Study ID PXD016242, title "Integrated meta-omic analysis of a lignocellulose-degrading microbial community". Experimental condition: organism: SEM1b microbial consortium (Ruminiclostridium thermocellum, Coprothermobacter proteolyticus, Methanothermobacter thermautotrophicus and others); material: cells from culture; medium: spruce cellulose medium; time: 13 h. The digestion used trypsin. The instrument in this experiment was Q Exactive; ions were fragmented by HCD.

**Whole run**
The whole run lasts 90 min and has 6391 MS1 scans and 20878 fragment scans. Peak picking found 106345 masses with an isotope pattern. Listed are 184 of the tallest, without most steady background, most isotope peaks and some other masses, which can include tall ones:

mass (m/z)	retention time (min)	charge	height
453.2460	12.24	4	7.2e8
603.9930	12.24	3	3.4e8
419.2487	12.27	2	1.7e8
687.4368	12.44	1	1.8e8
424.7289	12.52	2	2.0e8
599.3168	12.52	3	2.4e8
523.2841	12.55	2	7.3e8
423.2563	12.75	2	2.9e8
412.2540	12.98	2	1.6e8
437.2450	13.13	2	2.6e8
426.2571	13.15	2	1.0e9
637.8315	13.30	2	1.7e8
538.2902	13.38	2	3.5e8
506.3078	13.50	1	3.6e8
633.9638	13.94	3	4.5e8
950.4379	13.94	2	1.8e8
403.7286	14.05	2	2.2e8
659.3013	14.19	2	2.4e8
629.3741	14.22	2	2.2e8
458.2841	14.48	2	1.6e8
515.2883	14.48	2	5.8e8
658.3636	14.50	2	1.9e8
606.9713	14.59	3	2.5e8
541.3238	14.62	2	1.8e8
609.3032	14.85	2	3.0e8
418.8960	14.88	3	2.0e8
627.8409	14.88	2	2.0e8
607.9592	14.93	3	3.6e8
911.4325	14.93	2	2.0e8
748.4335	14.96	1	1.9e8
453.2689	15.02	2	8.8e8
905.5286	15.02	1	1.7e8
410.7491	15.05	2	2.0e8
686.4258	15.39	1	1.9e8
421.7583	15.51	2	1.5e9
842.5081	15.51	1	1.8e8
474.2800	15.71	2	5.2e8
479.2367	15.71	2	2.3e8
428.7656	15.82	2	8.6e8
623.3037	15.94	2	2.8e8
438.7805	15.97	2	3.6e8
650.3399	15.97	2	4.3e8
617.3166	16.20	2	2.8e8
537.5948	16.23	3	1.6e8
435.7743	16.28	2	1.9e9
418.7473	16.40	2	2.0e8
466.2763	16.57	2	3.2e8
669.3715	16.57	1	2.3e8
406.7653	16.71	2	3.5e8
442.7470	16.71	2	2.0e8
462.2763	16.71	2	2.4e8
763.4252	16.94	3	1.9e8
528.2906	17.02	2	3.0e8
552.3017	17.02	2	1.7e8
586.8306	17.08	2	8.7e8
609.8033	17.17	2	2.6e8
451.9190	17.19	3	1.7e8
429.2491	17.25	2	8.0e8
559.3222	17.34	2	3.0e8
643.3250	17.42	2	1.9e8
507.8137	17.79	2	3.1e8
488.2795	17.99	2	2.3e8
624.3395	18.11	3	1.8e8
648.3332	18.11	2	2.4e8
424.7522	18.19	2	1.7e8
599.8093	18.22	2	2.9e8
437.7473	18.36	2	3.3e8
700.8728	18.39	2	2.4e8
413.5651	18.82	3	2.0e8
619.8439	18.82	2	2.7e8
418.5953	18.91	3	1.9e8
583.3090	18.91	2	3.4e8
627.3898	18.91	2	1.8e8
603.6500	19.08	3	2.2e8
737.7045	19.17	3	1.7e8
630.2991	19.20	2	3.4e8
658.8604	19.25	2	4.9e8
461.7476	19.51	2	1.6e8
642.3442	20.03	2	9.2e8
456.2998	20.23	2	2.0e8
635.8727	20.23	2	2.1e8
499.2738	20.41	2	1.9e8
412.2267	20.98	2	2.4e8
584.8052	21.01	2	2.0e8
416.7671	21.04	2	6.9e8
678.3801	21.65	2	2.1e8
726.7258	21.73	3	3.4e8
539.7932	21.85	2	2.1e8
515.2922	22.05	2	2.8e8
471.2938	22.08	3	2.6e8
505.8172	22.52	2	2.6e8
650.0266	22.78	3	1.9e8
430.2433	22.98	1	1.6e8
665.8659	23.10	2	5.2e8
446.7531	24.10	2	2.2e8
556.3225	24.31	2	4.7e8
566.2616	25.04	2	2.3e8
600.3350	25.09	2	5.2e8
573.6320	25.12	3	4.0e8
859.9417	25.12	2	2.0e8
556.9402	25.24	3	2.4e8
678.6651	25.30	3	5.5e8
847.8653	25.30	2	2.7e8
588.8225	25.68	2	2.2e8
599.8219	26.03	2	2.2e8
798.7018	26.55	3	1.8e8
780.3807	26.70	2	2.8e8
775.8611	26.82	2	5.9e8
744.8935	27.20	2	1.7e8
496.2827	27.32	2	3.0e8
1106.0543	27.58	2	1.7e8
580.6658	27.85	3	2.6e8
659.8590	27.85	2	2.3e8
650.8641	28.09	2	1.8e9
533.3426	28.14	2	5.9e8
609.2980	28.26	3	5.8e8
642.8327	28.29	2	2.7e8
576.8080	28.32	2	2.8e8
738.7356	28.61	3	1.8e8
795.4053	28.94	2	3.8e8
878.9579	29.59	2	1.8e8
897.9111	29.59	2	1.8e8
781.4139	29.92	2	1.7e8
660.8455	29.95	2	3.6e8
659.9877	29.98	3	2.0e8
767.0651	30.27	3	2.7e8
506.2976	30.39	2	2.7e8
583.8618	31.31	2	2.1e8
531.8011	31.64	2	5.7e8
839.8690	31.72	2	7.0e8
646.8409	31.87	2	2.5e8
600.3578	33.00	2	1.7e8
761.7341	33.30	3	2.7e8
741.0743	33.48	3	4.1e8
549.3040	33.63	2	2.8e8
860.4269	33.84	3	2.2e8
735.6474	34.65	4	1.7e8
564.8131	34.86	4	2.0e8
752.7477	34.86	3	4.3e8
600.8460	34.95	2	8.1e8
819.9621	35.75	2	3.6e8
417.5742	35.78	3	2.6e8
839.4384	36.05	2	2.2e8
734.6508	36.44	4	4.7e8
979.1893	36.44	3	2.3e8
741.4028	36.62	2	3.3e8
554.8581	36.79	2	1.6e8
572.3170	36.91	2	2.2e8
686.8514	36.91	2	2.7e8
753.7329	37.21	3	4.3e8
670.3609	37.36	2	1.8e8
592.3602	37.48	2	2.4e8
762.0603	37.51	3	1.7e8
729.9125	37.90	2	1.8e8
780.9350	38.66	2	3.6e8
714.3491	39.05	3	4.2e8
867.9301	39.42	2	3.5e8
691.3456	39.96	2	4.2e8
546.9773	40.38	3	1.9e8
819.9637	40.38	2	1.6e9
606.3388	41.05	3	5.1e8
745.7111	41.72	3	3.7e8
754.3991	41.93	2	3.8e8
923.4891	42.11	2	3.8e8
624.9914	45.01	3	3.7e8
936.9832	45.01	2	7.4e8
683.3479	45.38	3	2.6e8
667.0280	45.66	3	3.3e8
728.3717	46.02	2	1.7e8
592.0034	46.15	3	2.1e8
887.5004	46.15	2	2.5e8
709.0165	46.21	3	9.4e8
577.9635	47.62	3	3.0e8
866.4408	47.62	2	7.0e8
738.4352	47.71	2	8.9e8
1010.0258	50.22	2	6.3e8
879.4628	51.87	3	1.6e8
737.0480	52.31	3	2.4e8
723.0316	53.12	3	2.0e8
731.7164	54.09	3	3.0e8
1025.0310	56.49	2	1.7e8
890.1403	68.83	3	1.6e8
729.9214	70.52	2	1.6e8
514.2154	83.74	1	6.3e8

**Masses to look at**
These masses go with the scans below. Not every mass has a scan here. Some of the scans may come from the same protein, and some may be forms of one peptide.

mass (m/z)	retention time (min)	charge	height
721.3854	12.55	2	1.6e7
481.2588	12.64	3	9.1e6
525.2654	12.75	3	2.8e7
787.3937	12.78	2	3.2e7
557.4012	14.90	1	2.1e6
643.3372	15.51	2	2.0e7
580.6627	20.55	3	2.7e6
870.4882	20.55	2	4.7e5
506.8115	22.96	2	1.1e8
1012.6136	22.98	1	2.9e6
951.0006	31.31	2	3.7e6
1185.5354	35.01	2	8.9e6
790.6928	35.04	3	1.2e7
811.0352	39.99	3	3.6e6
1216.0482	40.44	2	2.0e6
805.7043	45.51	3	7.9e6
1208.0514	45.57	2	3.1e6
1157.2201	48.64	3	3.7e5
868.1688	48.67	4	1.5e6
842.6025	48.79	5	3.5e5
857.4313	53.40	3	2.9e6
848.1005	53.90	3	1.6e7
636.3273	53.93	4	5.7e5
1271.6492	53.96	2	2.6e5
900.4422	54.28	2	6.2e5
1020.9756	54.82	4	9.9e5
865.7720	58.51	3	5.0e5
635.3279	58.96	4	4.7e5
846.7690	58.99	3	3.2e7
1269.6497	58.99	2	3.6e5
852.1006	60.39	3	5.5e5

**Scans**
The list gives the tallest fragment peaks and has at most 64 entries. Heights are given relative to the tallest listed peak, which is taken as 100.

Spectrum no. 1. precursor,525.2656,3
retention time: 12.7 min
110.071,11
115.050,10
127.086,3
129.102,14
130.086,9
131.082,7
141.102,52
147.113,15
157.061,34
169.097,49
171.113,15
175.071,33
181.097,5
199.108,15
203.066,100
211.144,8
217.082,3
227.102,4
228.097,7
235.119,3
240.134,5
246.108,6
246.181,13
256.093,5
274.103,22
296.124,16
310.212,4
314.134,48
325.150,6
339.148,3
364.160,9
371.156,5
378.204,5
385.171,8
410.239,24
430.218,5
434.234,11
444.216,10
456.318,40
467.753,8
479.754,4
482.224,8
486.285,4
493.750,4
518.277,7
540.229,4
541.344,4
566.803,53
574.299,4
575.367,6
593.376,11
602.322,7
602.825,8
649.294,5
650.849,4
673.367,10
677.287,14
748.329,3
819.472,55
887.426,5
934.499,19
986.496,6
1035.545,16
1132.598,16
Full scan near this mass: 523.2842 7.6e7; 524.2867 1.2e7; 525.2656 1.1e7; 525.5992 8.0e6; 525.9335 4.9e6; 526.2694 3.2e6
ID: SDAPAPTDPEHPLVK
Assignment confidence: 0.99
What each peak is:
110.071	H immonium
129.102	y1-H2O
130.086	y1-NH3
141.102	internal-AP-CO
147.113	y1
169.097	internal-AP
171.113	internal-PT-CO
175.071	a2
181.097	internal-PT-H2O
199.108	internal-PT
203.066	b2
211.144	internal-PL
217.082	internal-TD
227.102	internal-PE
235.119	internal-HP
240.134	internal-APA
246.108	a3
246.181	y2
256.093	b3-H2O
274.103	b3
296.124	internal-PTD-H2O
310.212	internal-PLV
314.134	internal-PTD
364.160	internal-PEH
371.156	b4
385.171	internal-APTD
410.239	y7(2+)
434.234	y12(3+)
456.318	y4
467.753	y8(2+)
482.224	internal-PAPTD
518.277	y9(2+)
540.229	internal-PTDPE
566.803	y10(2+)
574.299	internal-PEHPL
593.376	y5
602.322	y11(2+)
602.825	y11(2+) 13C
650.849	y12(2+)
673.367	internal-PEHPLV
677.287	internal-PTDPEH
819.472	y7
934.499	y8
1035.545	y9
1132.598	y10

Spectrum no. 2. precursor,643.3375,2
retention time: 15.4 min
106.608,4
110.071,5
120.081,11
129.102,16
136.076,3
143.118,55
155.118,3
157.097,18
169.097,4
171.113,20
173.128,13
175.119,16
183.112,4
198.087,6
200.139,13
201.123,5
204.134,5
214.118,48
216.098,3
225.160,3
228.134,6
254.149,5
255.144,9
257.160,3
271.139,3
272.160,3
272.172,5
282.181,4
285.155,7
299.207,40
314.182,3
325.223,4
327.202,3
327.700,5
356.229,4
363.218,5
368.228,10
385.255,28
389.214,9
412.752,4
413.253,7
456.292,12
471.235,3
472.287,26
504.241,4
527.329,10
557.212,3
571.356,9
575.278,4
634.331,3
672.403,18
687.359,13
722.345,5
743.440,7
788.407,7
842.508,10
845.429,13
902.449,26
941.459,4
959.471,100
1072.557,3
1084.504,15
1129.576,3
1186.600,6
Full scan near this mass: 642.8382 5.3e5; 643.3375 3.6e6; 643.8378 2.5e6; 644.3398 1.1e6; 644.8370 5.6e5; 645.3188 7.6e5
ID: VGGIGGGTC(+57.02)AAPLR
Assignment confidence: 0.98
What each peak is:
129.102	a2
143.118	internal-GI-CO
157.097	b2
169.097	internal-AP
171.113	internal-GI
175.119	y1
198.087	internal-GGT-H2O
214.118	b3
216.098	internal-GGT
228.134	internal-GGI
282.181	internal-APL
285.155	internal-GGIG
299.207	a4
327.202	b4
368.228	y3-NH3
385.255	y3
456.292	y4
471.235	y10-H2O(2+)
527.329	y5
634.331	prec-H2O(2+)
687.359	y6
788.407	y7
845.429	y8
902.449	y9
941.459	y10-H2O
959.471	y10
1072.557	y11
1129.576	y12
1186.600	y13

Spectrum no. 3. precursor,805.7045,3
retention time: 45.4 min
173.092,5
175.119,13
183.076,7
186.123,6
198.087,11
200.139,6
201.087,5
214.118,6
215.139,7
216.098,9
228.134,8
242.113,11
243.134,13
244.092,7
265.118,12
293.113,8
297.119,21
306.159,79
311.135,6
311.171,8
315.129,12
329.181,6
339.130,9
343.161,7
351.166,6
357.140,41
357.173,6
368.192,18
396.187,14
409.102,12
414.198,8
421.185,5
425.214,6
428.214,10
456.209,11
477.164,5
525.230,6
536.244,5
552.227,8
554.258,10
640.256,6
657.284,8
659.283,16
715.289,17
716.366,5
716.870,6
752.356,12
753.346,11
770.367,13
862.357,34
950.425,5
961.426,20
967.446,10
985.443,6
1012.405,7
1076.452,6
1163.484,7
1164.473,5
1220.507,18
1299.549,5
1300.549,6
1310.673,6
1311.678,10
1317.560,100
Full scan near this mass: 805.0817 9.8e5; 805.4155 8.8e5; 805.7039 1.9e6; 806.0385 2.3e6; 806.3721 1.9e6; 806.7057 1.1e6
ID: EANVENINTIPGSDVFYMDMR
Assignment confidence: 0.99
What each peak is:
173.092	a2
175.119	y1
183.076	b2-H2O
186.123	internal-NV-CO
198.087	internal-NT-H2O
200.139	internal-NI-CO
201.087	b2
214.118	internal-NV
215.139	internal-TI
216.098	internal-NT
228.134	internal-NI
242.113	internal-PGS
244.092	internal-EN
297.119	b3-H2O
306.159	y2
311.171	internal-INT-H2O
315.129	b3
329.181	internal-INT
343.161	internal-NVE
357.140	internal-PGSD
357.173	internal-ENI
396.187	b4-H2O
414.198	b4
421.185	y3
456.209	internal-PGSDV
525.230	b5-H2O
552.227	y4
640.256	b6-NH3
657.284	b6
659.283	y11(2+)
715.289	y5
752.356	b7-H2O
753.346	b7-NH3
770.367	b7
862.357	y6
961.426	y7
967.446	b9-H2O
1076.452	y8
1163.484	y9
1220.507	y10
1299.549	y11-H2O
1300.549	y11-H2O 13C
1317.560	y11

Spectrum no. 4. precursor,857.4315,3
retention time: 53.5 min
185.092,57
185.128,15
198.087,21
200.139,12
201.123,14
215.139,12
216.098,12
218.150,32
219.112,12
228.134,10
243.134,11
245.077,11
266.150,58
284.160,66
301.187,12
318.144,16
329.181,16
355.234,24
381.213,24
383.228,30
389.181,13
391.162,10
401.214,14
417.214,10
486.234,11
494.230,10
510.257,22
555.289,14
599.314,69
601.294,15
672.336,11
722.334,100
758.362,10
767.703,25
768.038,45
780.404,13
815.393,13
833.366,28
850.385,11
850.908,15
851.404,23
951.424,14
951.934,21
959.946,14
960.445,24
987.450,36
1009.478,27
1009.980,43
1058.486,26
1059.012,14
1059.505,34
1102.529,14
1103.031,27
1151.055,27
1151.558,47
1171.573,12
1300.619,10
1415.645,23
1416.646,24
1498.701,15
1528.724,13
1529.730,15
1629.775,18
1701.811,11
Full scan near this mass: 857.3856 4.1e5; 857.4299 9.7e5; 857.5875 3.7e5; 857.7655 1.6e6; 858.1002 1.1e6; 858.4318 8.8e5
ID: VGIPSVVW(+31.99)ATIDELAHQPDEYAK
Assignment confidence: 0.90
What each peak is:
200.139	y2-H2O
201.123	y2-NH3
218.150	y2
266.150	internal-PSV-H2O
284.160	internal-PSV
381.213	y3
383.228	internal-PSVV
389.181	internal-VW(+31.99)A
391.162	internal-W(+31.99)AT
417.214	internal-VVW(+31.99)
494.230	y8(2+)
510.257	y4
601.294	internal-PSVVW(+31.99)
672.336	internal-PSVVW(+31.99)A
722.334	y6
767.703	y20(3+)
768.038	y20(3+) 13C
815.393	y14(2+)
833.366	y7-NH3
850.908	y15(2+)
851.404	y15(2+) 13C
951.424	y16-NH3(2+)
951.934	y16-NH3(2+) 13C
959.946	y16(2+)
960.445	y16(2+) 13C
987.450	y8
1009.478	y17(2+)
1009.980	y17(2+) 13C
1058.486	y9
1059.012	y18(2+)
1059.505	y18(2+) 13C
1102.529	y19(2+)
1103.031	y19(2+) 13C
1151.055	y20(2+)
1151.558	y20(2+) 13C
1171.573	y10
1300.619	y11
1415.645	y12
1416.646	y12 13C
1528.724	y13
1529.730	y13 13C
1629.775	y14

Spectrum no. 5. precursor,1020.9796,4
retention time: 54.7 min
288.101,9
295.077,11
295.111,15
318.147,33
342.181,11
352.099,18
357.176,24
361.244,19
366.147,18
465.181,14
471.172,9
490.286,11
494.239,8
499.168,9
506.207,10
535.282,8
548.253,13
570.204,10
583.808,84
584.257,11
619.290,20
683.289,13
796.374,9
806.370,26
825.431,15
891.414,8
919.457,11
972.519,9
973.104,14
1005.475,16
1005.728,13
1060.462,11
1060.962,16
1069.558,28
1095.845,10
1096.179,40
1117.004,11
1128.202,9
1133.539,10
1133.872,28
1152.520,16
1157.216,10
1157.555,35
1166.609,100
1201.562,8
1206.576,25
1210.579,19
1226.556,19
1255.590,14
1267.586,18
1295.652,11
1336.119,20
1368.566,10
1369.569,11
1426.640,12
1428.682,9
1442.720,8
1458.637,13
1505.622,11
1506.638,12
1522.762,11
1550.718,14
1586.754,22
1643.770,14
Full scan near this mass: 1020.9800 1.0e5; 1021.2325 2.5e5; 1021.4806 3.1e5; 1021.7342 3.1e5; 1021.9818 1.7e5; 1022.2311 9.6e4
ID: IGM(+15.99)M(+15.99)FALSVDEALHDNFSDRDELFEPPFSTFEITK
Assignment confidence: 0.90
What each peak is:
295.077	internal-M(+15.99)M(+15.99)
295.111	internal-M(+15.99)F
318.147	b3
342.181	internal-PPF
352.099	internal-GM(+15.99)M(+15.99)
361.244	y3
366.147	internal-M(+15.99)FA
465.181	b4
490.286	y4
499.168	internal-GM(+15.99)M(+15.99)F
535.282	y9(2+)
548.253	b5-CH4SO
583.808	y10(2+)
619.290	b6-CH4SO
683.289	b6
796.374	b7
825.431	y7
1069.558	y9
1095.845	y28(3+)
1133.539	y29(3+)
1133.872	y29(3+) 13C
1157.216	y30(3+)
1157.555	y30(3+) 13C
1166.609	y10
1201.562	y20-NH3(2+)
1267.586	y21(2+)
1295.652	y11
1336.119	y22(2+)
1442.720	y12

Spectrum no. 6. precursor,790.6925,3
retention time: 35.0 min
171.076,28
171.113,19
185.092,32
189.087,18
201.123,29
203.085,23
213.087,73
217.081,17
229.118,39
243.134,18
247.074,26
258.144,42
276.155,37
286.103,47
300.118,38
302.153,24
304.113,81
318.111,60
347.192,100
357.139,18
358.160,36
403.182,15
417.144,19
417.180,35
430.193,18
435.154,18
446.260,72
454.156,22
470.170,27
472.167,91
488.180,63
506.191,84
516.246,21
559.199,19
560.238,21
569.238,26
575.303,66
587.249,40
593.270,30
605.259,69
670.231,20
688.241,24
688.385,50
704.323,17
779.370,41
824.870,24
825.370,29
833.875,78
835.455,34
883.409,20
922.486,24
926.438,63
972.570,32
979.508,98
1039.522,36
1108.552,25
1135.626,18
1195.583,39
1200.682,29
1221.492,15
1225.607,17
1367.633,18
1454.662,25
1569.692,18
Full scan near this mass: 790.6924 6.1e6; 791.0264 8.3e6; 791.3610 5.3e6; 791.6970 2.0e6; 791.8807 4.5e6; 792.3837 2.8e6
ID: STDMAVVPDSGDSEGSFIEVAEK
Assignment confidence: 0.99
What each peak is:
171.076	b2-H2O
171.113	internal-AV
185.092	internal-PD-CO
189.087	b2
201.123	internal-EV-CO
203.085	internal-MA
213.087	internal-PD
217.081	internal-TD
229.118	internal-EV
243.134	internal-IE
247.074	internal-DM
258.144	y2-H2O
276.155	y2
286.103	b3-H2O
300.118	internal-PDS
302.153	internal-MAV
304.113	b3
318.111	internal-DMA
347.192	y3
357.139	internal-PDSG
417.144	b4-H2O
417.180	internal-DMAV
435.154	b4
446.260	y4
472.167	internal-PDSGD
488.180	b5-H2O
506.191	b5
559.199	internal-PDSGDS
575.303	y5
587.249	b6-H2O
605.259	b6
688.385	y6
704.323	b7
824.870	y16-H2O(2+)
825.370	y16-H2O(2+) 13C
833.875	y16(2+)
835.455	y7
883.409	y17(2+)
922.486	y8
979.508	y9
1108.552	y10
1195.583	y11
1367.633	y13
1454.662	y14
1569.692	y15

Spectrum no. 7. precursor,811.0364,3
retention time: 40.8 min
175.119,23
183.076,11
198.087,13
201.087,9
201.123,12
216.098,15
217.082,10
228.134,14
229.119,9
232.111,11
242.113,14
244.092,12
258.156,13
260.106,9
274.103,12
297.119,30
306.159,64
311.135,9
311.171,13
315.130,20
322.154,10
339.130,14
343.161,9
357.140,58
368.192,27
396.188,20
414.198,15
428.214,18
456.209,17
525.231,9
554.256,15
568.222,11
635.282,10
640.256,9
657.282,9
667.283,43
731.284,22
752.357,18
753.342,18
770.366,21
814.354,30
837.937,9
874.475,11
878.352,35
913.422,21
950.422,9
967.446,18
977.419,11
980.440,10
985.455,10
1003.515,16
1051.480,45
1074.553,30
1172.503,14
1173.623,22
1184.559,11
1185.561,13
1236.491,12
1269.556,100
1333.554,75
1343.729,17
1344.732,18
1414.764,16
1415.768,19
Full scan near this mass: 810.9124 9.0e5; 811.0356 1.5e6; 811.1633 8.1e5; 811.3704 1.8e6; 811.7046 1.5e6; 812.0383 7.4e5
Relative to scan 3, this peptide measures about 16.00 Da heavier. Shared peaks include scan 3's b2, b3, b4, b6, b7, y1 and y2. Moved by the same mass: scan 3's y4 to 568.222, y5 to 731.284, y6 to 878.352, y7 to 977.419, y10 to 1236.491.
ID: EANVENINTIPGSDVFYM(+15.99)DMR
Assignment confidence: 0.85
Competing matches: EANVENINTIPGSDVFYMDM(+15.99)R (confidence 0.15)
These differ only in where the modification sits.
What each peak is (top candidate):
175.119	y1
183.076	b2-H2O
198.087	internal-NT-H2O
201.087	b2
201.123	internal-VE-CO
216.098	internal-NT
228.134	internal-NI
229.119	internal-VE
242.113	internal-PGS
244.092	internal-EN
297.119	b3-H2O
306.159	y2
315.130	b3
343.161	internal-NVE
357.140	y5-H2O(2+)
396.188	b4-H2O
414.198	b4
456.209	internal-PGSDV
525.231	b5-H2O
568.222	y4
635.282	y11-CH4SO(2+)
640.256	b6-NH3
657.282	b6
667.283	y11(2+)
731.284	y5
752.357	b7-H2O
753.342	b7-NH3
770.366	b7
814.354	y6-CH4SO
878.352	y6
913.422	y7-CH4SO
967.446	b9-H2O
977.419	y7
985.455	b9
1172.503	y10-CH4SO
1236.491	y10
1269.556	y11-CH4SO
1333.554	y11

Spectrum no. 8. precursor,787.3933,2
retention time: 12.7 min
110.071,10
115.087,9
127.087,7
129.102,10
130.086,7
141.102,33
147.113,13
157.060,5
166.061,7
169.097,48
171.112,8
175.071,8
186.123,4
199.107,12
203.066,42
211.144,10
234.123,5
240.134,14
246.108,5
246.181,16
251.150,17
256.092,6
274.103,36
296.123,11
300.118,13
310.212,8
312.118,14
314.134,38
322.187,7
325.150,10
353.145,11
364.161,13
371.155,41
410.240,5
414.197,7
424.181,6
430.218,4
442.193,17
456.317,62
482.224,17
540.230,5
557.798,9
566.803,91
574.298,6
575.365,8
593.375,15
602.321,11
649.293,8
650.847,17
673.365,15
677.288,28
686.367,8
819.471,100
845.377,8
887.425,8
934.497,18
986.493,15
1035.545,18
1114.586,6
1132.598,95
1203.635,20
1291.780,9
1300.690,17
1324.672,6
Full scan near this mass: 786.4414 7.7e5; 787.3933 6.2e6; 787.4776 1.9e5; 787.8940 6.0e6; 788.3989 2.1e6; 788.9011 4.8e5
The same neutral mass as scan 1, in a different charge state and at about the same time. The peaks in common include that scan's y7, y7(2+), y8, y9, y10, y10(2+), y11(2+) and y12(2+).
ID: SDAPAPTDPEHPLVK
Assignment confidence: 0.99
What each peak is:
110.071	H immonium
129.102	y1-H2O
130.086	y1-NH3
141.102	internal-AP-CO
147.113	y1
169.097	internal-AP
171.112	internal-PT-CO
175.071	a2
199.107	internal-PT
203.066	b2
211.144	internal-PL
240.134	internal-APA
246.108	a3
246.181	y2
256.092	b3-H2O
274.103	b3
296.123	internal-PTD-H2O
310.212	internal-PLV
314.134	internal-PTD
353.145	b4-H2O
364.161	internal-PEH
371.155	b4
410.240	y7(2+)
414.197	a5
424.181	b5-H2O
442.193	b5
456.317	y4
482.224	internal-PAPTD
540.230	internal-PTDPE
557.798	y10-H2O(2+)
566.803	y10(2+)
574.298	internal-PEHPL
593.375	y5
602.321	y11(2+)
650.847	y12(2+)
673.365	internal-PEHPLV
677.288	internal-PTDPEH
686.367	y13(2+)
819.471	y7
934.497	y8
1035.545	y9
1114.586	y10-H2O
1132.598	y10
1203.635	y11
1300.690	y12

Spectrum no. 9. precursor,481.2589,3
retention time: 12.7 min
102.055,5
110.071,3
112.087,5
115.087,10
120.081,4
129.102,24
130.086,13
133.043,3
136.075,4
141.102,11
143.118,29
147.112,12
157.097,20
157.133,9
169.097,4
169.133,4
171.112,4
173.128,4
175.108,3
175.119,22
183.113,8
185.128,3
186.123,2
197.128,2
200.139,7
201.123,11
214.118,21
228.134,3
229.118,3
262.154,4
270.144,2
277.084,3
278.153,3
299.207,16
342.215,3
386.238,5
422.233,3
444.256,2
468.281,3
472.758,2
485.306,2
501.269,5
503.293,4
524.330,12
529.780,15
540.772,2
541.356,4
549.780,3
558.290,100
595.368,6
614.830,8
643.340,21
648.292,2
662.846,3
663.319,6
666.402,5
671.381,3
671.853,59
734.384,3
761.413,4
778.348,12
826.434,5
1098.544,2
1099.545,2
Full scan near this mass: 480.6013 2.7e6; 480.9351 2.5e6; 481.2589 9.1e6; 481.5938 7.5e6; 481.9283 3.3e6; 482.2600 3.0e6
Relative to scan 2, this peptide measures about 156.09 Da heavier. Shared peaks include that scan's b2, b3 and y1. Shifted by that mass: scan 2's y3 to 541.356 (y4 here).
ID: VGGIGGGTC(+57.02)AAPLRR
Assignment confidence: 0.90
What each peak is:
112.087	R-NH3 immonium
129.102	a2
133.043	C(cam) immonium
141.102	internal-AP-CO
143.118	internal-GI-CO
157.097	b2
169.097	internal-AP
171.112	internal-GI
175.119	y1
186.123	a3
214.118	b3
228.134	internal-GGI
342.215	y6(2+)
422.233	y7(2+)
472.758	y8(2+)
501.269	y9(2+)
524.330	y4-NH3
529.780	y10(2+)
541.356	y4
549.780	y11-NH3(2+)
558.290	y11(2+)
595.368	y5-NH3
614.830	y12(2+)
643.340	y13(2+)
662.846	y14-H2O(2+)
666.402	y6-NH3
671.853	y14(2+)
826.434	y7-NH3
1098.544	y11-NH3
1099.545	y11-NH3 13C

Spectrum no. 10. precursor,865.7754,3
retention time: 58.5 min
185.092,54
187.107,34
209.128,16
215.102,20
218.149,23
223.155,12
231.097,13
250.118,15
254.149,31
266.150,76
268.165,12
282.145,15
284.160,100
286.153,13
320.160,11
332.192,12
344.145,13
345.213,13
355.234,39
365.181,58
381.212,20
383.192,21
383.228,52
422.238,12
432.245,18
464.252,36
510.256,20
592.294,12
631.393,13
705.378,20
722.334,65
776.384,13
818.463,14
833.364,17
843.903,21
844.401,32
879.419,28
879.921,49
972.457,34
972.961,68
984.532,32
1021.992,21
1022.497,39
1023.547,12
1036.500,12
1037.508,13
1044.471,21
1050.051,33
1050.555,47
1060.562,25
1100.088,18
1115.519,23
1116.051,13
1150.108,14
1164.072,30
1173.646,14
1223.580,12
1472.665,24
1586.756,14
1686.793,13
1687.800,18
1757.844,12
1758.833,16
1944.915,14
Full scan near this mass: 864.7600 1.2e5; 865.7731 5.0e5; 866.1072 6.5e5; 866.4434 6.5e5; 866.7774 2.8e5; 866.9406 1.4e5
Relative to scan 4, the neutral mass is about 25.03 Da heavier. The peaks in common include that scan's y2, y3, y4 and y6. Moved by the same mass, divided by the ion's charge: scan 4's y16(2+) to 972.457, y17(2+) to 1021.992.
ID: VGIPSVVWATIDELAH(+57.02)QPDEYAK
Assignment confidence: 0.75
What each peak is:
218.149	y2
266.150	internal-PSV-H2O
268.165	internal-GIP
284.160	internal-PSV
381.212	y3
383.228	internal-PSVV
510.256	y4
722.334	y6
833.364	y7-NH3
843.903	y14(2+)
844.401	y14(2+) 13C
879.419	y15(2+)
879.921	y15(2+) 13C
972.457	y16(2+)
972.961	y16(2+) 13C
1021.992	y17(2+)
1022.497	y17(2+) 13C
1044.471	y8
1115.519	y9
1472.665	y12
1686.793	y14
1687.800	y14 13C
1757.844	y15
1758.833	y15 13C

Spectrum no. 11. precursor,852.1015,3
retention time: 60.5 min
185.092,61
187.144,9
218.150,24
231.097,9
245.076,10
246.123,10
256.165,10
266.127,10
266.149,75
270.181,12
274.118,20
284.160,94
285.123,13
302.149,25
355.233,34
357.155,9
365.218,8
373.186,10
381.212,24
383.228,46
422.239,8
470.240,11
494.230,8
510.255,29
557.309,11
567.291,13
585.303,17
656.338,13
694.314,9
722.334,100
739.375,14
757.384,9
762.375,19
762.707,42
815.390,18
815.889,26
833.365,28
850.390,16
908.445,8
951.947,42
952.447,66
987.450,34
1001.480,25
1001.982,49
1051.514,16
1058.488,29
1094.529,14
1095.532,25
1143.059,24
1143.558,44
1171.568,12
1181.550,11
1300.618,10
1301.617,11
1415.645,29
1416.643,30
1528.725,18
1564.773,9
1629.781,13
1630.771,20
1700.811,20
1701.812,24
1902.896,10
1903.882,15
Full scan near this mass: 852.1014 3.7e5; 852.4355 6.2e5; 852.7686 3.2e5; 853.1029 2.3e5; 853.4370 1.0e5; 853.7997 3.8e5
Relative to scan 4, the neutral mass is about 15.99 Da lighter. The peaks in common include that scan's y8(2+), y9, y10, y11, y12, y13, y14 and y14(2+). Moved by the same mass, divided by the ion's charge: scan 4's y16(2+) to 951.947, y17(2+) to 1001.480, y19(2+) to 1094.529, y20(2+) to 1143.059, y20(3+) to 762.375.
ID: VGIPSVVW(+15.99)ATIDELAHQPDEYAK
Assignment confidence: 0.90
What each peak is:
218.150	y2
266.149	internal-PSV-H2O
270.181	b3
284.160	internal-PSV
373.186	internal-VW(+15.99)A
381.212	y3
383.228	internal-PSVV
494.230	y8(2+)
510.255	y4
585.303	internal-PSVVW(+15.99)
656.338	internal-PSVVW(+15.99)A
722.334	y6
762.375	y20(3+)
762.707	y20(3+) 13C
815.390	y14(2+)
815.889	y14(2+) 13C
833.365	y7-NH3
850.390	y7
951.947	y16(2+)
952.447	y16(2+) 13C
987.450	y8
1001.480	y17(2+)
1001.982	y17(2+) 13C
1058.488	y9
1094.529	y19(2+)
1143.059	y20(2+)
1143.558	y20(2+) 13C
1171.568	y10
1300.618	y11
1301.617	y11 13C
1415.645	y12
1416.643	y12 13C
1528.725	y13
1629.781	y14
1630.771	y14 13C
1700.811	y15
1701.812	y15 13C
1902.896	y16

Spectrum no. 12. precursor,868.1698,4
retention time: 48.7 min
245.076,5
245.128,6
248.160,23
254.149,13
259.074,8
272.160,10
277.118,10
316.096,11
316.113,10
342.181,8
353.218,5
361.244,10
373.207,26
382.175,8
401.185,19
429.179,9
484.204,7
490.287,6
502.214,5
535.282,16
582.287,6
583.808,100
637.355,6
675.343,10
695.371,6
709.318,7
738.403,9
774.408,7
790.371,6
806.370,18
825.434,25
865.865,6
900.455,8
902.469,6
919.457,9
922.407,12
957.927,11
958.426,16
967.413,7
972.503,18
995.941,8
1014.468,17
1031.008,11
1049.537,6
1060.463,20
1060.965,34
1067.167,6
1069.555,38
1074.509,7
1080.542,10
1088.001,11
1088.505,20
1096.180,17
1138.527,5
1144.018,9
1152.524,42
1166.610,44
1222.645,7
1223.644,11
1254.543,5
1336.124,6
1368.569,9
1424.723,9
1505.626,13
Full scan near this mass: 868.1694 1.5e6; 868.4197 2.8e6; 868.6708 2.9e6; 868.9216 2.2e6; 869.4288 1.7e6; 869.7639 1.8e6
Against scan 5, this peptide measures about 611.24 Da lighter. Shared peaks include scan 5's y3, y4, y7, y9, y9(2+), y10, y10(2+) and y22(2+).
ID: ALSVDEALHDNFSDRDELFEPPFSTFEITK
Assignment confidence: 0.99
What each peak is:
245.076	internal-DE
245.128	internal-PF
248.160	y2
254.149	b3-H2O
272.160	b3
277.118	internal-FE
316.113	internal-DEA
342.181	internal-PPF
353.218	b4-H2O
361.244	y3
490.287	y4
535.282	y9(2+)
583.808	y10(2+)
637.355	y5
709.318	internal-PFSTFE
738.403	y6
825.434	y7
957.927	b17(2+)
958.426	b17(2+) 13C
972.503	y8
1014.468	b18(2+)
1069.555	y9
1088.001	b19(2+)
1088.505	b19(2+) 13C
1144.018	b20-NH3(2+)
1152.524	b20(2+)
1166.610	y10
1336.124	y22(2+)

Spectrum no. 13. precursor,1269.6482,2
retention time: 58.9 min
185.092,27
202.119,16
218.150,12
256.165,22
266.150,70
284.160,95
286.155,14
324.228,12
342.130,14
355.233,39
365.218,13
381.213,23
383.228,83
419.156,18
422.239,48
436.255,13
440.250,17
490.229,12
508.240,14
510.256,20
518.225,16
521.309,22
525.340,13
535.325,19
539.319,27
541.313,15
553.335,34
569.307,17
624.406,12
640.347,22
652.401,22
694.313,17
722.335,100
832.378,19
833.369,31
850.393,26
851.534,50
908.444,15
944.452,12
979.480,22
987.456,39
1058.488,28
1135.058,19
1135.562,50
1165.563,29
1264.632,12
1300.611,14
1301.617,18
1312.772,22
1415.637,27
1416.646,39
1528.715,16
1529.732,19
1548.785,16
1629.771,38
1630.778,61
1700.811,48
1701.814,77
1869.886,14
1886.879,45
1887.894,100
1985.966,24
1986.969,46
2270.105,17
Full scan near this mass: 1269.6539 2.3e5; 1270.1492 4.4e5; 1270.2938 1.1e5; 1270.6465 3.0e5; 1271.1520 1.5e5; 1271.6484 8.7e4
Against scan 11, this peptide measures about 16.00 Da lighter. Recurring here: scan 11's y7, y8, y9, y11, y12, y13, y14 and y15. Shifted by that mass, divided by the ion's charge: scan 11's y16 to 1886.879, y20(2+) to 1135.058.
ID: VGIPSVVWATIDELAHQPDEYAK
Assignment confidence: 0.99
What each peak is:
218.150	y2
266.150	internal-PSV-H2O
284.160	internal-PSV
342.130	internal-PDE
381.213	y3
383.228	internal-PSVV
436.255	b5-H2O
510.256	y4
525.340	a6
535.325	b6-H2O
553.335	b6
569.307	internal-PSVVW
624.406	a7
640.347	internal-PSVVWA
652.401	b7
722.335	y6
832.378	y7-H2O
833.369	y7-NH3
850.393	y7
987.456	y8
1058.488	y9
1135.058	y20(2+)
1135.562	y20(2+) 13C
1300.611	y11
1301.617	y11 13C
1415.637	y12
1416.646	y12 13C
1528.715	y13
1629.771	y14
1630.778	y14 13C
1700.811	y15
1701.814	y15 13C
1886.879	y16
1887.894	y16 13C
1985.966	y17
1986.969	y17 13C

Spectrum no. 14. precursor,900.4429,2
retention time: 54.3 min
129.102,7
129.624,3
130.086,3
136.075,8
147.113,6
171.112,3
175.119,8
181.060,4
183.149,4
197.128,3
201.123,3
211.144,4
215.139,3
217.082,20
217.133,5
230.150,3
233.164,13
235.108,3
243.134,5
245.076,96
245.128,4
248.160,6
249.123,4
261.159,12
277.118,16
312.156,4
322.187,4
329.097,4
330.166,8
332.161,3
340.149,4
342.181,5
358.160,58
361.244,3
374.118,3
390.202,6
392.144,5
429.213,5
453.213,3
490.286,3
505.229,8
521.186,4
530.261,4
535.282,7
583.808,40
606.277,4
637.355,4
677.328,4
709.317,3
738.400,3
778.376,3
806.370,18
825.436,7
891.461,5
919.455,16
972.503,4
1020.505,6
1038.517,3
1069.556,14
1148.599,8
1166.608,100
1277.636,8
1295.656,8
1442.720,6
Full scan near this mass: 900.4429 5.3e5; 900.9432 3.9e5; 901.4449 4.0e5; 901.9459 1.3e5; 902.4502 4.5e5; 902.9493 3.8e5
Relative to scan 12, the neutral mass is about 1669.78 Da lighter. Shared peaks include that scan's y5, y6, y7, y8, y9, y9(2+), y10 and y10(2+).
ID: DELFEPPFSTFEITK
Assignment confidence: 0.99
What each peak is:
129.102	y1-H2O
130.086	y1-NH3
147.113	y1
197.128	internal-IT-H2O
215.139	internal-IT
217.082	a2
217.133	internal-PF-CO
230.150	y2-H2O
233.164	internal-LF-CO
235.108	internal-FS
243.134	internal-EL
245.076	b2
245.128	internal-PF
248.160	y2
249.123	internal-TF
261.159	internal-LF
277.118	internal-FE
330.166	a3
332.161	internal-PFS
340.149	b3-H2O
342.181	internal-PPF
358.160	b3
361.244	y3
390.202	internal-ELF
429.213	internal-PPFS
490.286	y4
505.229	b4
530.261	internal-PPFST
535.282	y9(2+)
583.808	y10(2+)
637.355	y5
677.328	internal-PPFSTF
709.317	internal-PFSTFE
738.400	y6
825.436	y7
972.503	y8
1069.556	y9
1148.599	y10-H2O
1166.608	y10
1277.636	y11-H2O
1295.656	y11
1442.720	y12

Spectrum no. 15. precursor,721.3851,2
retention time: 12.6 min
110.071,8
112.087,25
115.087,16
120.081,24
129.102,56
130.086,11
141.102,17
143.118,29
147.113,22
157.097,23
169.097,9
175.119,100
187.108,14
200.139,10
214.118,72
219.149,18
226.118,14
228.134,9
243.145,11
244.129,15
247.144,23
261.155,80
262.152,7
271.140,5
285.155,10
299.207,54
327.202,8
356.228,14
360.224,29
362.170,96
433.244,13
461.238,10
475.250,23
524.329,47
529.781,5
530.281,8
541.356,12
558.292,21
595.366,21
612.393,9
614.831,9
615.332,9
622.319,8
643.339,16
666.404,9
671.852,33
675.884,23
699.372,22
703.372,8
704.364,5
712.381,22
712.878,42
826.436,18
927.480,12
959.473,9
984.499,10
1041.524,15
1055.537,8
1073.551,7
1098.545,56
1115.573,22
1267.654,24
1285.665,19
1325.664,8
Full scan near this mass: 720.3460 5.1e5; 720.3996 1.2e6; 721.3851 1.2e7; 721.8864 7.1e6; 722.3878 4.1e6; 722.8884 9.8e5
Same neutral mass as scan 9, in a different charge state and at about the same time. Shared peaks include that scan's b3, y1, y4, y10(2+), y11(2+), y12(2+), y13(2+) and y14(2+).
ID: VGGIGGGTC(+57.02)AAPLRR
Assignment confidence: 0.99
What each peak is:
112.087	R-NH3 immonium
129.102	a2
141.102	internal-AP-CO
157.097	b2
169.097	internal-AP
175.119	y1
214.118	b3
228.134	internal-GGI
285.155	internal-GGIG
299.207	a4
327.202	b4
524.329	y4-NH3
529.781	y10(2+)
541.356	y4
558.292	y11(2+)
595.366	y5-NH3
612.393	y5
614.831	y12(2+)
615.332	y12(2+) 13C
643.339	y13(2+)
666.404	y6-NH3
671.852	y14(2+)
712.381	prec-H2O(2+)
712.878	prec-NH3(2+)
826.436	y7-NH3
927.480	y8-NH3
984.499	y9-NH3
1041.524	y10-NH3
1098.545	y11-NH3
1115.573	y11
1267.654	b14
1285.665	y13
1325.664	y14-NH3

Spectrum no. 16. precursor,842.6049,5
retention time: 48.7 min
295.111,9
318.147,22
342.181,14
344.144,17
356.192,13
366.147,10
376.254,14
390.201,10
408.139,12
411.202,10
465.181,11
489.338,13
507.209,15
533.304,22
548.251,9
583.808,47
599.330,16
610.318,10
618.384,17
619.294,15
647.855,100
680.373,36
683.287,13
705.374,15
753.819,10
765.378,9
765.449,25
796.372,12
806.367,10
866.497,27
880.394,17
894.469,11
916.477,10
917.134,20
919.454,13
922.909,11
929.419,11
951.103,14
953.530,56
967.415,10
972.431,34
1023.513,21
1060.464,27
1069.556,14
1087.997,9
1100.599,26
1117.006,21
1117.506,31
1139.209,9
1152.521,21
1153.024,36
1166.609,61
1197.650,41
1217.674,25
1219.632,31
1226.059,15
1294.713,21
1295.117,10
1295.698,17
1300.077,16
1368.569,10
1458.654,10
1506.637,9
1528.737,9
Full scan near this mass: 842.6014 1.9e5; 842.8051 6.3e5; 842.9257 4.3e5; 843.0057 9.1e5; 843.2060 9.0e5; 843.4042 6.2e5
Against scan 5, this peptide measures about 128.10 Da heavier. The peaks in common include that scan's b3, b4, b6 and b7. Moved by the same mass, divided by the ion's charge: that scan's y3 to 489.338 (y4 here), y4 to 618.384 (y5 here), y7 to 953.530 (y8 here), y9 to 1197.650 (y10 here), y9(2+) to 599.330 (y10(2+) here).
ID: IGM(+15.99)M(+15.99)FALSVDEALHDNFSDRDELFEPPFSTFEITKK
Assignment confidence: 0.90
What each peak is:
318.147	b3
342.181	internal-PPF
344.144	internal-VDE
366.147	internal-M(+15.99)FA
376.254	y3
390.201	internal-ELF
465.181	b4
489.338	y4
548.251	b5-CH4SO
599.330	y10(2+)
618.384	y5
619.294	b6-CH4SO
647.855	y11(2+)
683.287	b6
765.449	y6
796.372	b7
866.497	y7
880.394	b23(3+)
929.419	b24(3+)
953.530	y8
972.431	b25(3+)
1100.599	y9
1197.650	y10
1294.713	y11

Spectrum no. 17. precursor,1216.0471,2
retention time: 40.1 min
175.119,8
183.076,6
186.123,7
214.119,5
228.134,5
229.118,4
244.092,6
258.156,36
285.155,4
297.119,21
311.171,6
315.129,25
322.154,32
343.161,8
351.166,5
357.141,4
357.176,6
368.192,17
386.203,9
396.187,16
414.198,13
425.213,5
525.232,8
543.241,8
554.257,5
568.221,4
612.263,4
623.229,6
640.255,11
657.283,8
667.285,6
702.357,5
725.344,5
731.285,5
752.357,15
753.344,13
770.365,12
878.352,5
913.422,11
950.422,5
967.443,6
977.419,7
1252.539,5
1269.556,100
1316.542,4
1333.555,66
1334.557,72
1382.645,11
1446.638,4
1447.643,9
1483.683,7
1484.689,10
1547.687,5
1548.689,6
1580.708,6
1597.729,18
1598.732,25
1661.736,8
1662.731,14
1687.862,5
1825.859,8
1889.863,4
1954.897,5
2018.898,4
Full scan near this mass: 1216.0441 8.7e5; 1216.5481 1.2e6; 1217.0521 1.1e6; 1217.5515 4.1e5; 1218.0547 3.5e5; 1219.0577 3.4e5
The same neutral mass as scan 7, at another charge. A modification may sit on another residue here, which would move the fragments between the two sites. Shared peaks include scan 7's b7, y1, y4, y5, y6, y7, y11 and y11(2+).
ID: EANVENINTIPGSDVFYMDM(+15.99)R
Assignment confidence: 0.98
What each peak is:
175.119	y1
183.076	b2-H2O
186.123	internal-NV-CO
214.119	internal-NV
228.134	internal-NI
229.118	internal-VE
244.092	internal-EN
258.156	y2-CH4SO
285.155	internal-ANV
297.119	b3-H2O
315.129	b3
322.154	y2
343.161	internal-NVE
357.141	internal-PGSD
357.176	internal-ENI
386.203	a4
396.187	b4-H2O
414.198	b4
525.232	b5-H2O
543.241	b5
568.221	y4
640.255	b6-NH3
657.283	b6
667.285	y11(2+)
731.285	y5
752.357	b7-H2O
753.344	b7-NH3
770.365	b7
878.352	y6
913.422	y7-CH4SO
967.443	b9-H2O
977.419	y7
1269.556	y11-CH4SO
1333.555	y11
1334.557	y11 13C
1382.645	y12-CH4SO
1446.638	y12
1483.683	y13-CH4SO
1484.689	y13-CH4SO 13C
1547.687	y13
1548.689	y13 13C
1597.729	y14-CH4SO
1598.732	y14-CH4SO 13C
1661.736	y14
1662.731	y14 13C

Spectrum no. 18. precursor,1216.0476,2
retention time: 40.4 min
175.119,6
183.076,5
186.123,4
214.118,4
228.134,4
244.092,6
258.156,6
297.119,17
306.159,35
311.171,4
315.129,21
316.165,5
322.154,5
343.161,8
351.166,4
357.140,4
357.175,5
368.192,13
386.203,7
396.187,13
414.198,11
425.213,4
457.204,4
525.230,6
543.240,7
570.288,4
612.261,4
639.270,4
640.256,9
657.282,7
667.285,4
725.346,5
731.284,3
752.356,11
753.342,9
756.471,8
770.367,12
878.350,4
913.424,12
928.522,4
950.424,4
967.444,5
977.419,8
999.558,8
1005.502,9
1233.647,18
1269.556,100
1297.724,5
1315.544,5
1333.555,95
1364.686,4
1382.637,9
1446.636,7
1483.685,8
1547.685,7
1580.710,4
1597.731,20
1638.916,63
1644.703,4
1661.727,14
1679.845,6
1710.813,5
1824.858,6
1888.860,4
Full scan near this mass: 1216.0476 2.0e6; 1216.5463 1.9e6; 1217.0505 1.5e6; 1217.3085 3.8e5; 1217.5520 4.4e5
The same precursor as scan 17 and at about the same time. A modification may sit on another residue here, which would move the fragments between the two sites. Shared peaks include that scan's y5, y6, y7, y11, y11(2+), y12, y13 and y14.
ID: EANVENINTIPGSDVFYM(+15.99)DMR
Assignment confidence: 0.85
Competing matches: EANVENINTIPGSDVFYMDM(+15.99)R (confidence 0.15)
These differ only in where the modification sits.
What each peak is (top candidate):
175.119	y1
183.076	b2-H2O
186.123	internal-NV-CO
214.118	internal-NV
228.134	internal-NI
244.092	internal-EN
297.119	b3-H2O
306.159	y2
315.129	b3
343.161	internal-NVE
357.140	internal-PGSD
357.175	internal-ENI
386.203	a4
396.187	b4-H2O
414.198	b4
457.204	internal-NVEN
525.230	b5-H2O
543.240	b5
639.270	b6-H2O
640.256	b6-NH3
657.282	b6
667.285	y11(2+)
731.284	y5
752.356	b7-H2O
753.342	b7-NH3
770.367	b7
878.350	y6
913.424	y7-CH4SO
967.444	b9-H2O
977.419	y7
1269.556	y11-CH4SO
1315.544	y11-H2O
1333.555	y11
1382.637	y12-CH4SO
1446.636	y12
1483.685	y13-CH4SO
1547.685	y13
1597.731	y14-CH4SO
1644.703	y14-NH3
1661.727	y14
1710.813	y15-CH4SO
1824.858	y16-CH4SO
1888.860	y16

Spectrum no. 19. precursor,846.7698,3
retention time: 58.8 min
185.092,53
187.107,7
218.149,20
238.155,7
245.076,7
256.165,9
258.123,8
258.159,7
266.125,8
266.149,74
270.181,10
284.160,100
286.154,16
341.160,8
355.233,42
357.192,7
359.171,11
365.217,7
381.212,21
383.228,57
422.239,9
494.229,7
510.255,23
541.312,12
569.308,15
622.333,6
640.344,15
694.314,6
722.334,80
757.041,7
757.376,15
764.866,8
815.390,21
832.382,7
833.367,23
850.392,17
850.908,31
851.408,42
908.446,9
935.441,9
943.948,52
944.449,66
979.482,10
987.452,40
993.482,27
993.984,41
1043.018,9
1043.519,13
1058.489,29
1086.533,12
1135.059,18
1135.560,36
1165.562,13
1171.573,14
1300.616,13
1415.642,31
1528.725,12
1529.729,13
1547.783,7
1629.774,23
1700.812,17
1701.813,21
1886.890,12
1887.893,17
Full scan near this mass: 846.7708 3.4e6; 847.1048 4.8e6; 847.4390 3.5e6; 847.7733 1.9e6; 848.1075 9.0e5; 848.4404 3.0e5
The same neutral mass as scan 13, in a different charge state and at about the same time. Recurring here: scan 13's y9, y11, y12, y13, y14, y15, y16 and y20(2+).
ID: VGIPSVVWATIDELAHQPDEYAK
Assignment confidence: 0.99
What each peak is:
185.092	internal-PS
187.107	internal-SV
218.149	y2
245.076	internal-DE
258.123	internal-WA
258.159	internal-VW-CO
266.125	internal-HQ
266.149	internal-PSV-H2O
270.181	b3
284.160	internal-PSV
286.154	internal-VW
341.160	internal-WAT-H2O
357.192	internal-VWA
359.171	internal-WAT
381.212	y3
383.228	internal-PSVV
494.229	y8(2+)
510.255	y4
569.308	internal-PSVVW
640.344	internal-PSVVWA
722.334	y6
757.041	y20(3+)
757.376	y20(3+) 13C
764.866	y13(2+)
815.390	y14(2+)
832.382	y7-H2O
833.367	y7-NH3
850.392	y7
850.908	y15(2+)
851.408	y15(2+) 13C
935.441	y16-NH3(2+)
943.948	y16(2+)
944.449	y16(2+) 13C
987.452	y8
993.482	y17(2+)
993.984	y17(2+) 13C
1043.018	y18(2+)
1043.519	y18(2+) 13C
1058.489	y9
1086.533	y19(2+)
1135.059	y20(2+)
1135.560	y20(2+) 13C
1171.573	y10
1300.616	y11
1415.642	y12
1528.725	y13
1529.729	y13 13C
1629.774	y14
1700.812	y15
1701.813	y15 13C
1886.890	y16
1887.893	y16 13C

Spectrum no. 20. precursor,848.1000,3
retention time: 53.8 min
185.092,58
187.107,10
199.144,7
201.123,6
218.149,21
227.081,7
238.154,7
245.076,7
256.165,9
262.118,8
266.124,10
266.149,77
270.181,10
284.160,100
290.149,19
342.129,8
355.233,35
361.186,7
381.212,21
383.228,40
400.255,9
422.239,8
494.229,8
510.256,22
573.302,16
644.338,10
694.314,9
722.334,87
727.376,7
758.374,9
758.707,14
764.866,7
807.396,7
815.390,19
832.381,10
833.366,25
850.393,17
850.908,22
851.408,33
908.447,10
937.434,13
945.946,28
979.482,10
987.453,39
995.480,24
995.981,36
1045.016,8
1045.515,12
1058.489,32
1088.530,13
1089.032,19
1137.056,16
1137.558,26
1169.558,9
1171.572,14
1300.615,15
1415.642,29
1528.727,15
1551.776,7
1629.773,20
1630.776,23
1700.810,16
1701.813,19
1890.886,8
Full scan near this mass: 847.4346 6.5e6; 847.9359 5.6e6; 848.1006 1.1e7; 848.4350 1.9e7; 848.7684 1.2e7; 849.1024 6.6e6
Relative to scan 19, the neutral mass is about 3.99 Da heavier. Shared peaks include scan 19's y11, y12, y13, y13(2+), y14, y14(2+), y15 and y15(2+). Shifted by that mass, divided by the ion's charge: scan 19's y16 to 1890.886, y16(2+) to 945.946, y17(2+) to 995.480, y18(2+) to 1045.016, y19(2+) to 1088.530.
ID: VGIPSVVW(+3.99)ATIDELAHQPDEYAK
Assignment confidence: 0.90
What each peak is:
185.092	internal-PS
187.107	internal-SV
199.144	internal-VV
201.123	y2-NH3
218.149	y2
245.076	internal-DE
262.118	internal-W(+3.99)A
266.124	internal-HQ
266.149	internal-PSV-H2O
270.181	b3
284.160	internal-PSV
290.149	internal-VW(+3.99)
342.129	internal-PDE
361.186	internal-VW(+3.99)A
381.212	y3
383.228	internal-PSVV
494.229	y8(2+)
510.256	y4
573.302	internal-PSVVW(+3.99)
644.338	internal-PSVVW(+3.99)A
722.334	y6
758.374	y20(3+)
758.707	y20(3+) 13C
764.866	y13(2+)
815.390	y14(2+)
832.381	y7-H2O
833.366	y7-NH3
850.393	y7
850.908	y15(2+)
851.408	y15(2+) 13C
937.434	y16-NH3(2+)
945.946	y16(2+)
987.453	y8
995.480	y17(2+)
995.981	y17(2+) 13C
1045.016	y18(2+)
1045.515	y18(2+) 13C
1058.489	y9
1088.530	y19(2+)
1089.032	y19(2+) 13C
1137.056	y20(2+)
1137.558	y20(2+) 13C
1171.572	y10
1300.615	y11
1415.642	y12
1528.727	y13
1629.773	y14
1630.776	y14 13C
1700.810	y15
1701.813	y15 13C
1890.886	y16

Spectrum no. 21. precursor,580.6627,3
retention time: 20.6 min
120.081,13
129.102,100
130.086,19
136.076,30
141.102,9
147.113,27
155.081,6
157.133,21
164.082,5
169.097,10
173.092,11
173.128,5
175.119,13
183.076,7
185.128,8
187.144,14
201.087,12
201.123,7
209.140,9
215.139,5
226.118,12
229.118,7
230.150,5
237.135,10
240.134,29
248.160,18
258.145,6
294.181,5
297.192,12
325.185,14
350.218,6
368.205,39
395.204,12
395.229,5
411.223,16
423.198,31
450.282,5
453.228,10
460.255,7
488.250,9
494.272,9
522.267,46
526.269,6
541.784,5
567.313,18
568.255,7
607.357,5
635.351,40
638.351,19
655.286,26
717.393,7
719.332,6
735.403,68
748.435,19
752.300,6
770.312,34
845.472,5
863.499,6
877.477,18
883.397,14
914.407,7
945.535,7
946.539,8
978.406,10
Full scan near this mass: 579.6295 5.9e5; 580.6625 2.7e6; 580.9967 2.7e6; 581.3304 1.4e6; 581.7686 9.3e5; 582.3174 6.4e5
ID: N(+0.98)GLHVLIEKPAGVYTK
Assignment confidence: 0.98
What each peak is:
129.102	y1-H2O
130.086	y1-NH3
136.076	Y immonium
141.102	internal-PA-CO
147.113	y1
169.097	internal-PA
209.140	internal-HV-CO
226.118	internal-PAG
230.150	y2-H2O
237.135	internal-HV
248.160	y2
258.145	a3
297.192	internal-KPA
325.185	internal-PAGV
350.218	internal-LHV
368.205	y7(2+)
395.204	a4
411.223	y3
423.198	b4
488.250	internal-PAGVY
494.272	a5
522.267	b5
567.313	y5
607.357	a6
635.351	b6
638.351	y6
717.393	y7-H2O
735.403	y7
748.435	b7
863.499	y8
877.477	b8

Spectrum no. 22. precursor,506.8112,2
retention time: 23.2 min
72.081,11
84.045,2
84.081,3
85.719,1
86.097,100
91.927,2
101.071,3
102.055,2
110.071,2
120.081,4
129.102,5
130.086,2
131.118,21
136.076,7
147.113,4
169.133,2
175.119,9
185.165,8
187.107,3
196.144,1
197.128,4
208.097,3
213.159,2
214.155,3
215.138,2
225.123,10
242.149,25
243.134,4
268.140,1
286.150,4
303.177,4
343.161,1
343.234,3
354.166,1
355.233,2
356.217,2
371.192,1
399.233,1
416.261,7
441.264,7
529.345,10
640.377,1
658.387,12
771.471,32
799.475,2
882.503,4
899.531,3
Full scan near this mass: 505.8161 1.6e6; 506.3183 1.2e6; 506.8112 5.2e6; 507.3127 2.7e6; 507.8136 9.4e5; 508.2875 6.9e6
ID: IQLEIIQR
Assignment confidence: 0.99
What each peak is:
84.045	E-H2O immonium
86.097	L/I immonium
101.071	Q immonium
102.055	E immonium
175.119	y1
214.155	a2
215.138	internal-LE-CO
225.123	b2-NH3
242.149	b2
243.134	internal-LE
286.150	y2-NH3
303.177	y2
355.233	b3
356.217	internal-LEI
371.192	internal-QLE
399.233	y3-NH3
416.261	y3
441.264	y7-H2O(2+)
529.345	y4
640.377	y5-H2O
658.387	y5
771.471	y6
882.503	y7-NH3
899.531	y7

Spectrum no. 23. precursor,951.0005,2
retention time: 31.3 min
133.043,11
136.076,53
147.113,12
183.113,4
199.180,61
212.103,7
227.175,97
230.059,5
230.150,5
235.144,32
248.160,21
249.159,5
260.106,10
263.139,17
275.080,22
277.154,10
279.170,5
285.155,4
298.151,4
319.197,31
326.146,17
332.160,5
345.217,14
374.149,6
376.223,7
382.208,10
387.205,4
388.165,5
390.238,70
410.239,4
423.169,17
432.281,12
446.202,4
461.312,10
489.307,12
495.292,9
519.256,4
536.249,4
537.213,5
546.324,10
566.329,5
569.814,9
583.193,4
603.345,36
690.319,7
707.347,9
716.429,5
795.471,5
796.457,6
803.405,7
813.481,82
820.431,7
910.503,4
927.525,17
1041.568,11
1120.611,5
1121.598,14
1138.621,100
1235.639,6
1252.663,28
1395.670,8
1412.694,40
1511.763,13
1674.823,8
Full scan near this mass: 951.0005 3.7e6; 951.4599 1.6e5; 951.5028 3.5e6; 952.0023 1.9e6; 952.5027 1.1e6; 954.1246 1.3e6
ID: not identified

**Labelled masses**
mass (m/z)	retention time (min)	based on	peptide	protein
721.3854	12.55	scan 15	VGGIGGGTC(+57.02)AAPLRR	Succinyl-diaminopimelate desuccinylase (B5Y767)
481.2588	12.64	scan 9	VGGIGGGTC(+57.02)AAPLRR	Succinyl-diaminopimelate desuccinylase (B5Y767)
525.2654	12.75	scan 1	SDAPAPTDPEHPLVK	Succinyl-diaminopimelate desuccinylase (B5Y767)
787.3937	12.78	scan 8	SDAPAPTDPEHPLVK	Succinyl-diaminopimelate desuccinylase (B5Y767)
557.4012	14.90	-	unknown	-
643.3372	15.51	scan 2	VGGIGGGTC(+57.02)AAPLR	Succinyl-diaminopimelate desuccinylase (B5Y767)
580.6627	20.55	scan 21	N(+0.98)GLHVLIEKPAGVYTK	Oxidoreductase domain-containing protein (L7VSQ9)
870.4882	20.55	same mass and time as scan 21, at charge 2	N(+0.98)GLHVLIEKPAGVYTK	Oxidoreductase domain-containing protein (L7VSQ9)
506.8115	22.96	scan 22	IQLEIIQR	Succinyl-diaminopimelate desuccinylase (B5Y767)
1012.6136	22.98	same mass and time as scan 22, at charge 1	IQLEIIQR	Succinyl-diaminopimelate desuccinylase (B5Y767)
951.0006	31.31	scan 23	unknown	-
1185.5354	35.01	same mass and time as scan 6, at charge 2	STDMAVVPDSGDSEGSFIEVAEK	Succinyl-diaminopimelate desuccinylase (B5Y767)
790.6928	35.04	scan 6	STDMAVVPDSGDSEGSFIEVAEK	Succinyl-diaminopimelate desuccinylase (B5Y767)
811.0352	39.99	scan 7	EANVENINTIPGSDVFYM(+15.99)DMR (site uncertain)	Succinyl-diaminopimelate desuccinylase (B5Y767)
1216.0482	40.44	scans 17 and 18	EANVENINTIPGSDVFYMDM(+15.99)R	Succinyl-diaminopimelate desuccinylase (B5Y767)
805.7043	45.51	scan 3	EANVENINTIPGSDVFYMDMR	Succinyl-diaminopimelate desuccinylase (B5Y767)
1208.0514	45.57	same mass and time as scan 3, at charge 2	EANVENINTIPGSDVFYMDMR	Succinyl-diaminopimelate desuccinylase (B5Y767)
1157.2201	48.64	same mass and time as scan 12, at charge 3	ALSVDEALHDNFSDRDELFEPPFSTFEITK	Succinyl-diaminopimelate desuccinylase (B5Y767)
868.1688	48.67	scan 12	ALSVDEALHDNFSDRDELFEPPFSTFEITK	Succinyl-diaminopimelate desuccinylase (B5Y767)
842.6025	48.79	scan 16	IGM(+15.99)M(+15.99)FALSVDEALHDNFSDRDELFEPPFSTFEITKK	Succinyl-diaminopimelate desuccinylase (B5Y767)
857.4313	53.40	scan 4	VGIPSVVW(+31.99)ATIDELAHQPDEYAK	Succinyl-diaminopimelate desuccinylase (B5Y767)
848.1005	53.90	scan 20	VGIPSVVW(+3.99)ATIDELAHQPDEYAK	Succinyl-diaminopimelate desuccinylase (B5Y767)
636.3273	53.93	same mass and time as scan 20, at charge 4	VGIPSVVW(+3.99)ATIDELAHQPDEYAK	Succinyl-diaminopimelate desuccinylase (B5Y767)
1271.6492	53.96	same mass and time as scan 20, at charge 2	VGIPSVVW(+3.99)ATIDELAHQPDEYAK	Succinyl-diaminopimelate desuccinylase (B5Y767)
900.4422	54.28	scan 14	DELFEPPFSTFEITK	Succinyl-diaminopimelate desuccinylase (B5Y767)
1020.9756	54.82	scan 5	IGM(+15.99)M(+15.99)FALSVDEALHDNFSDRDELFEPPFSTFEITK	Succinyl-diaminopimelate desuccinylase (B5Y767)
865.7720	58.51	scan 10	VGIPSVVWATIDELAH(+57.02)QPDEYAK (uncertain)	Succinyl-diaminopimelate desuccinylase (B5Y767), if the peptide is right
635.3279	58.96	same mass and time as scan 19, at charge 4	VGIPSVVWATIDELAHQPDEYAK	Succinyl-diaminopimelate desuccinylase (B5Y767)
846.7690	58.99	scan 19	VGIPSVVWATIDELAHQPDEYAK	Succinyl-diaminopimelate desuccinylase (B5Y767)
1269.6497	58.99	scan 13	VGIPSVVWATIDELAHQPDEYAK	Succinyl-diaminopimelate desuccinylase (B5Y767)
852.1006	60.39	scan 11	VGIPSVVW(+15.99)ATIDELAHQPDEYAK	Succinyl-diaminopimelate desuccinylase (B5Y767)

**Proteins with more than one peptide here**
- Scans 1, 2, 3, 4, 5, 6, 7, 8, 9, 11, 12, 13, 14, 15, 16, 17, 18, 19, 20 and 22: 11 peptides of Succinyl-diaminopimelate desuccinylase (COPRO5265_0246, B5Y767, Coprothermobacter proteolyticus). These scans cover residues 177-199, 227-283, 312-334 and 350-387 of its 406 residues. Scan 10 may belong here too.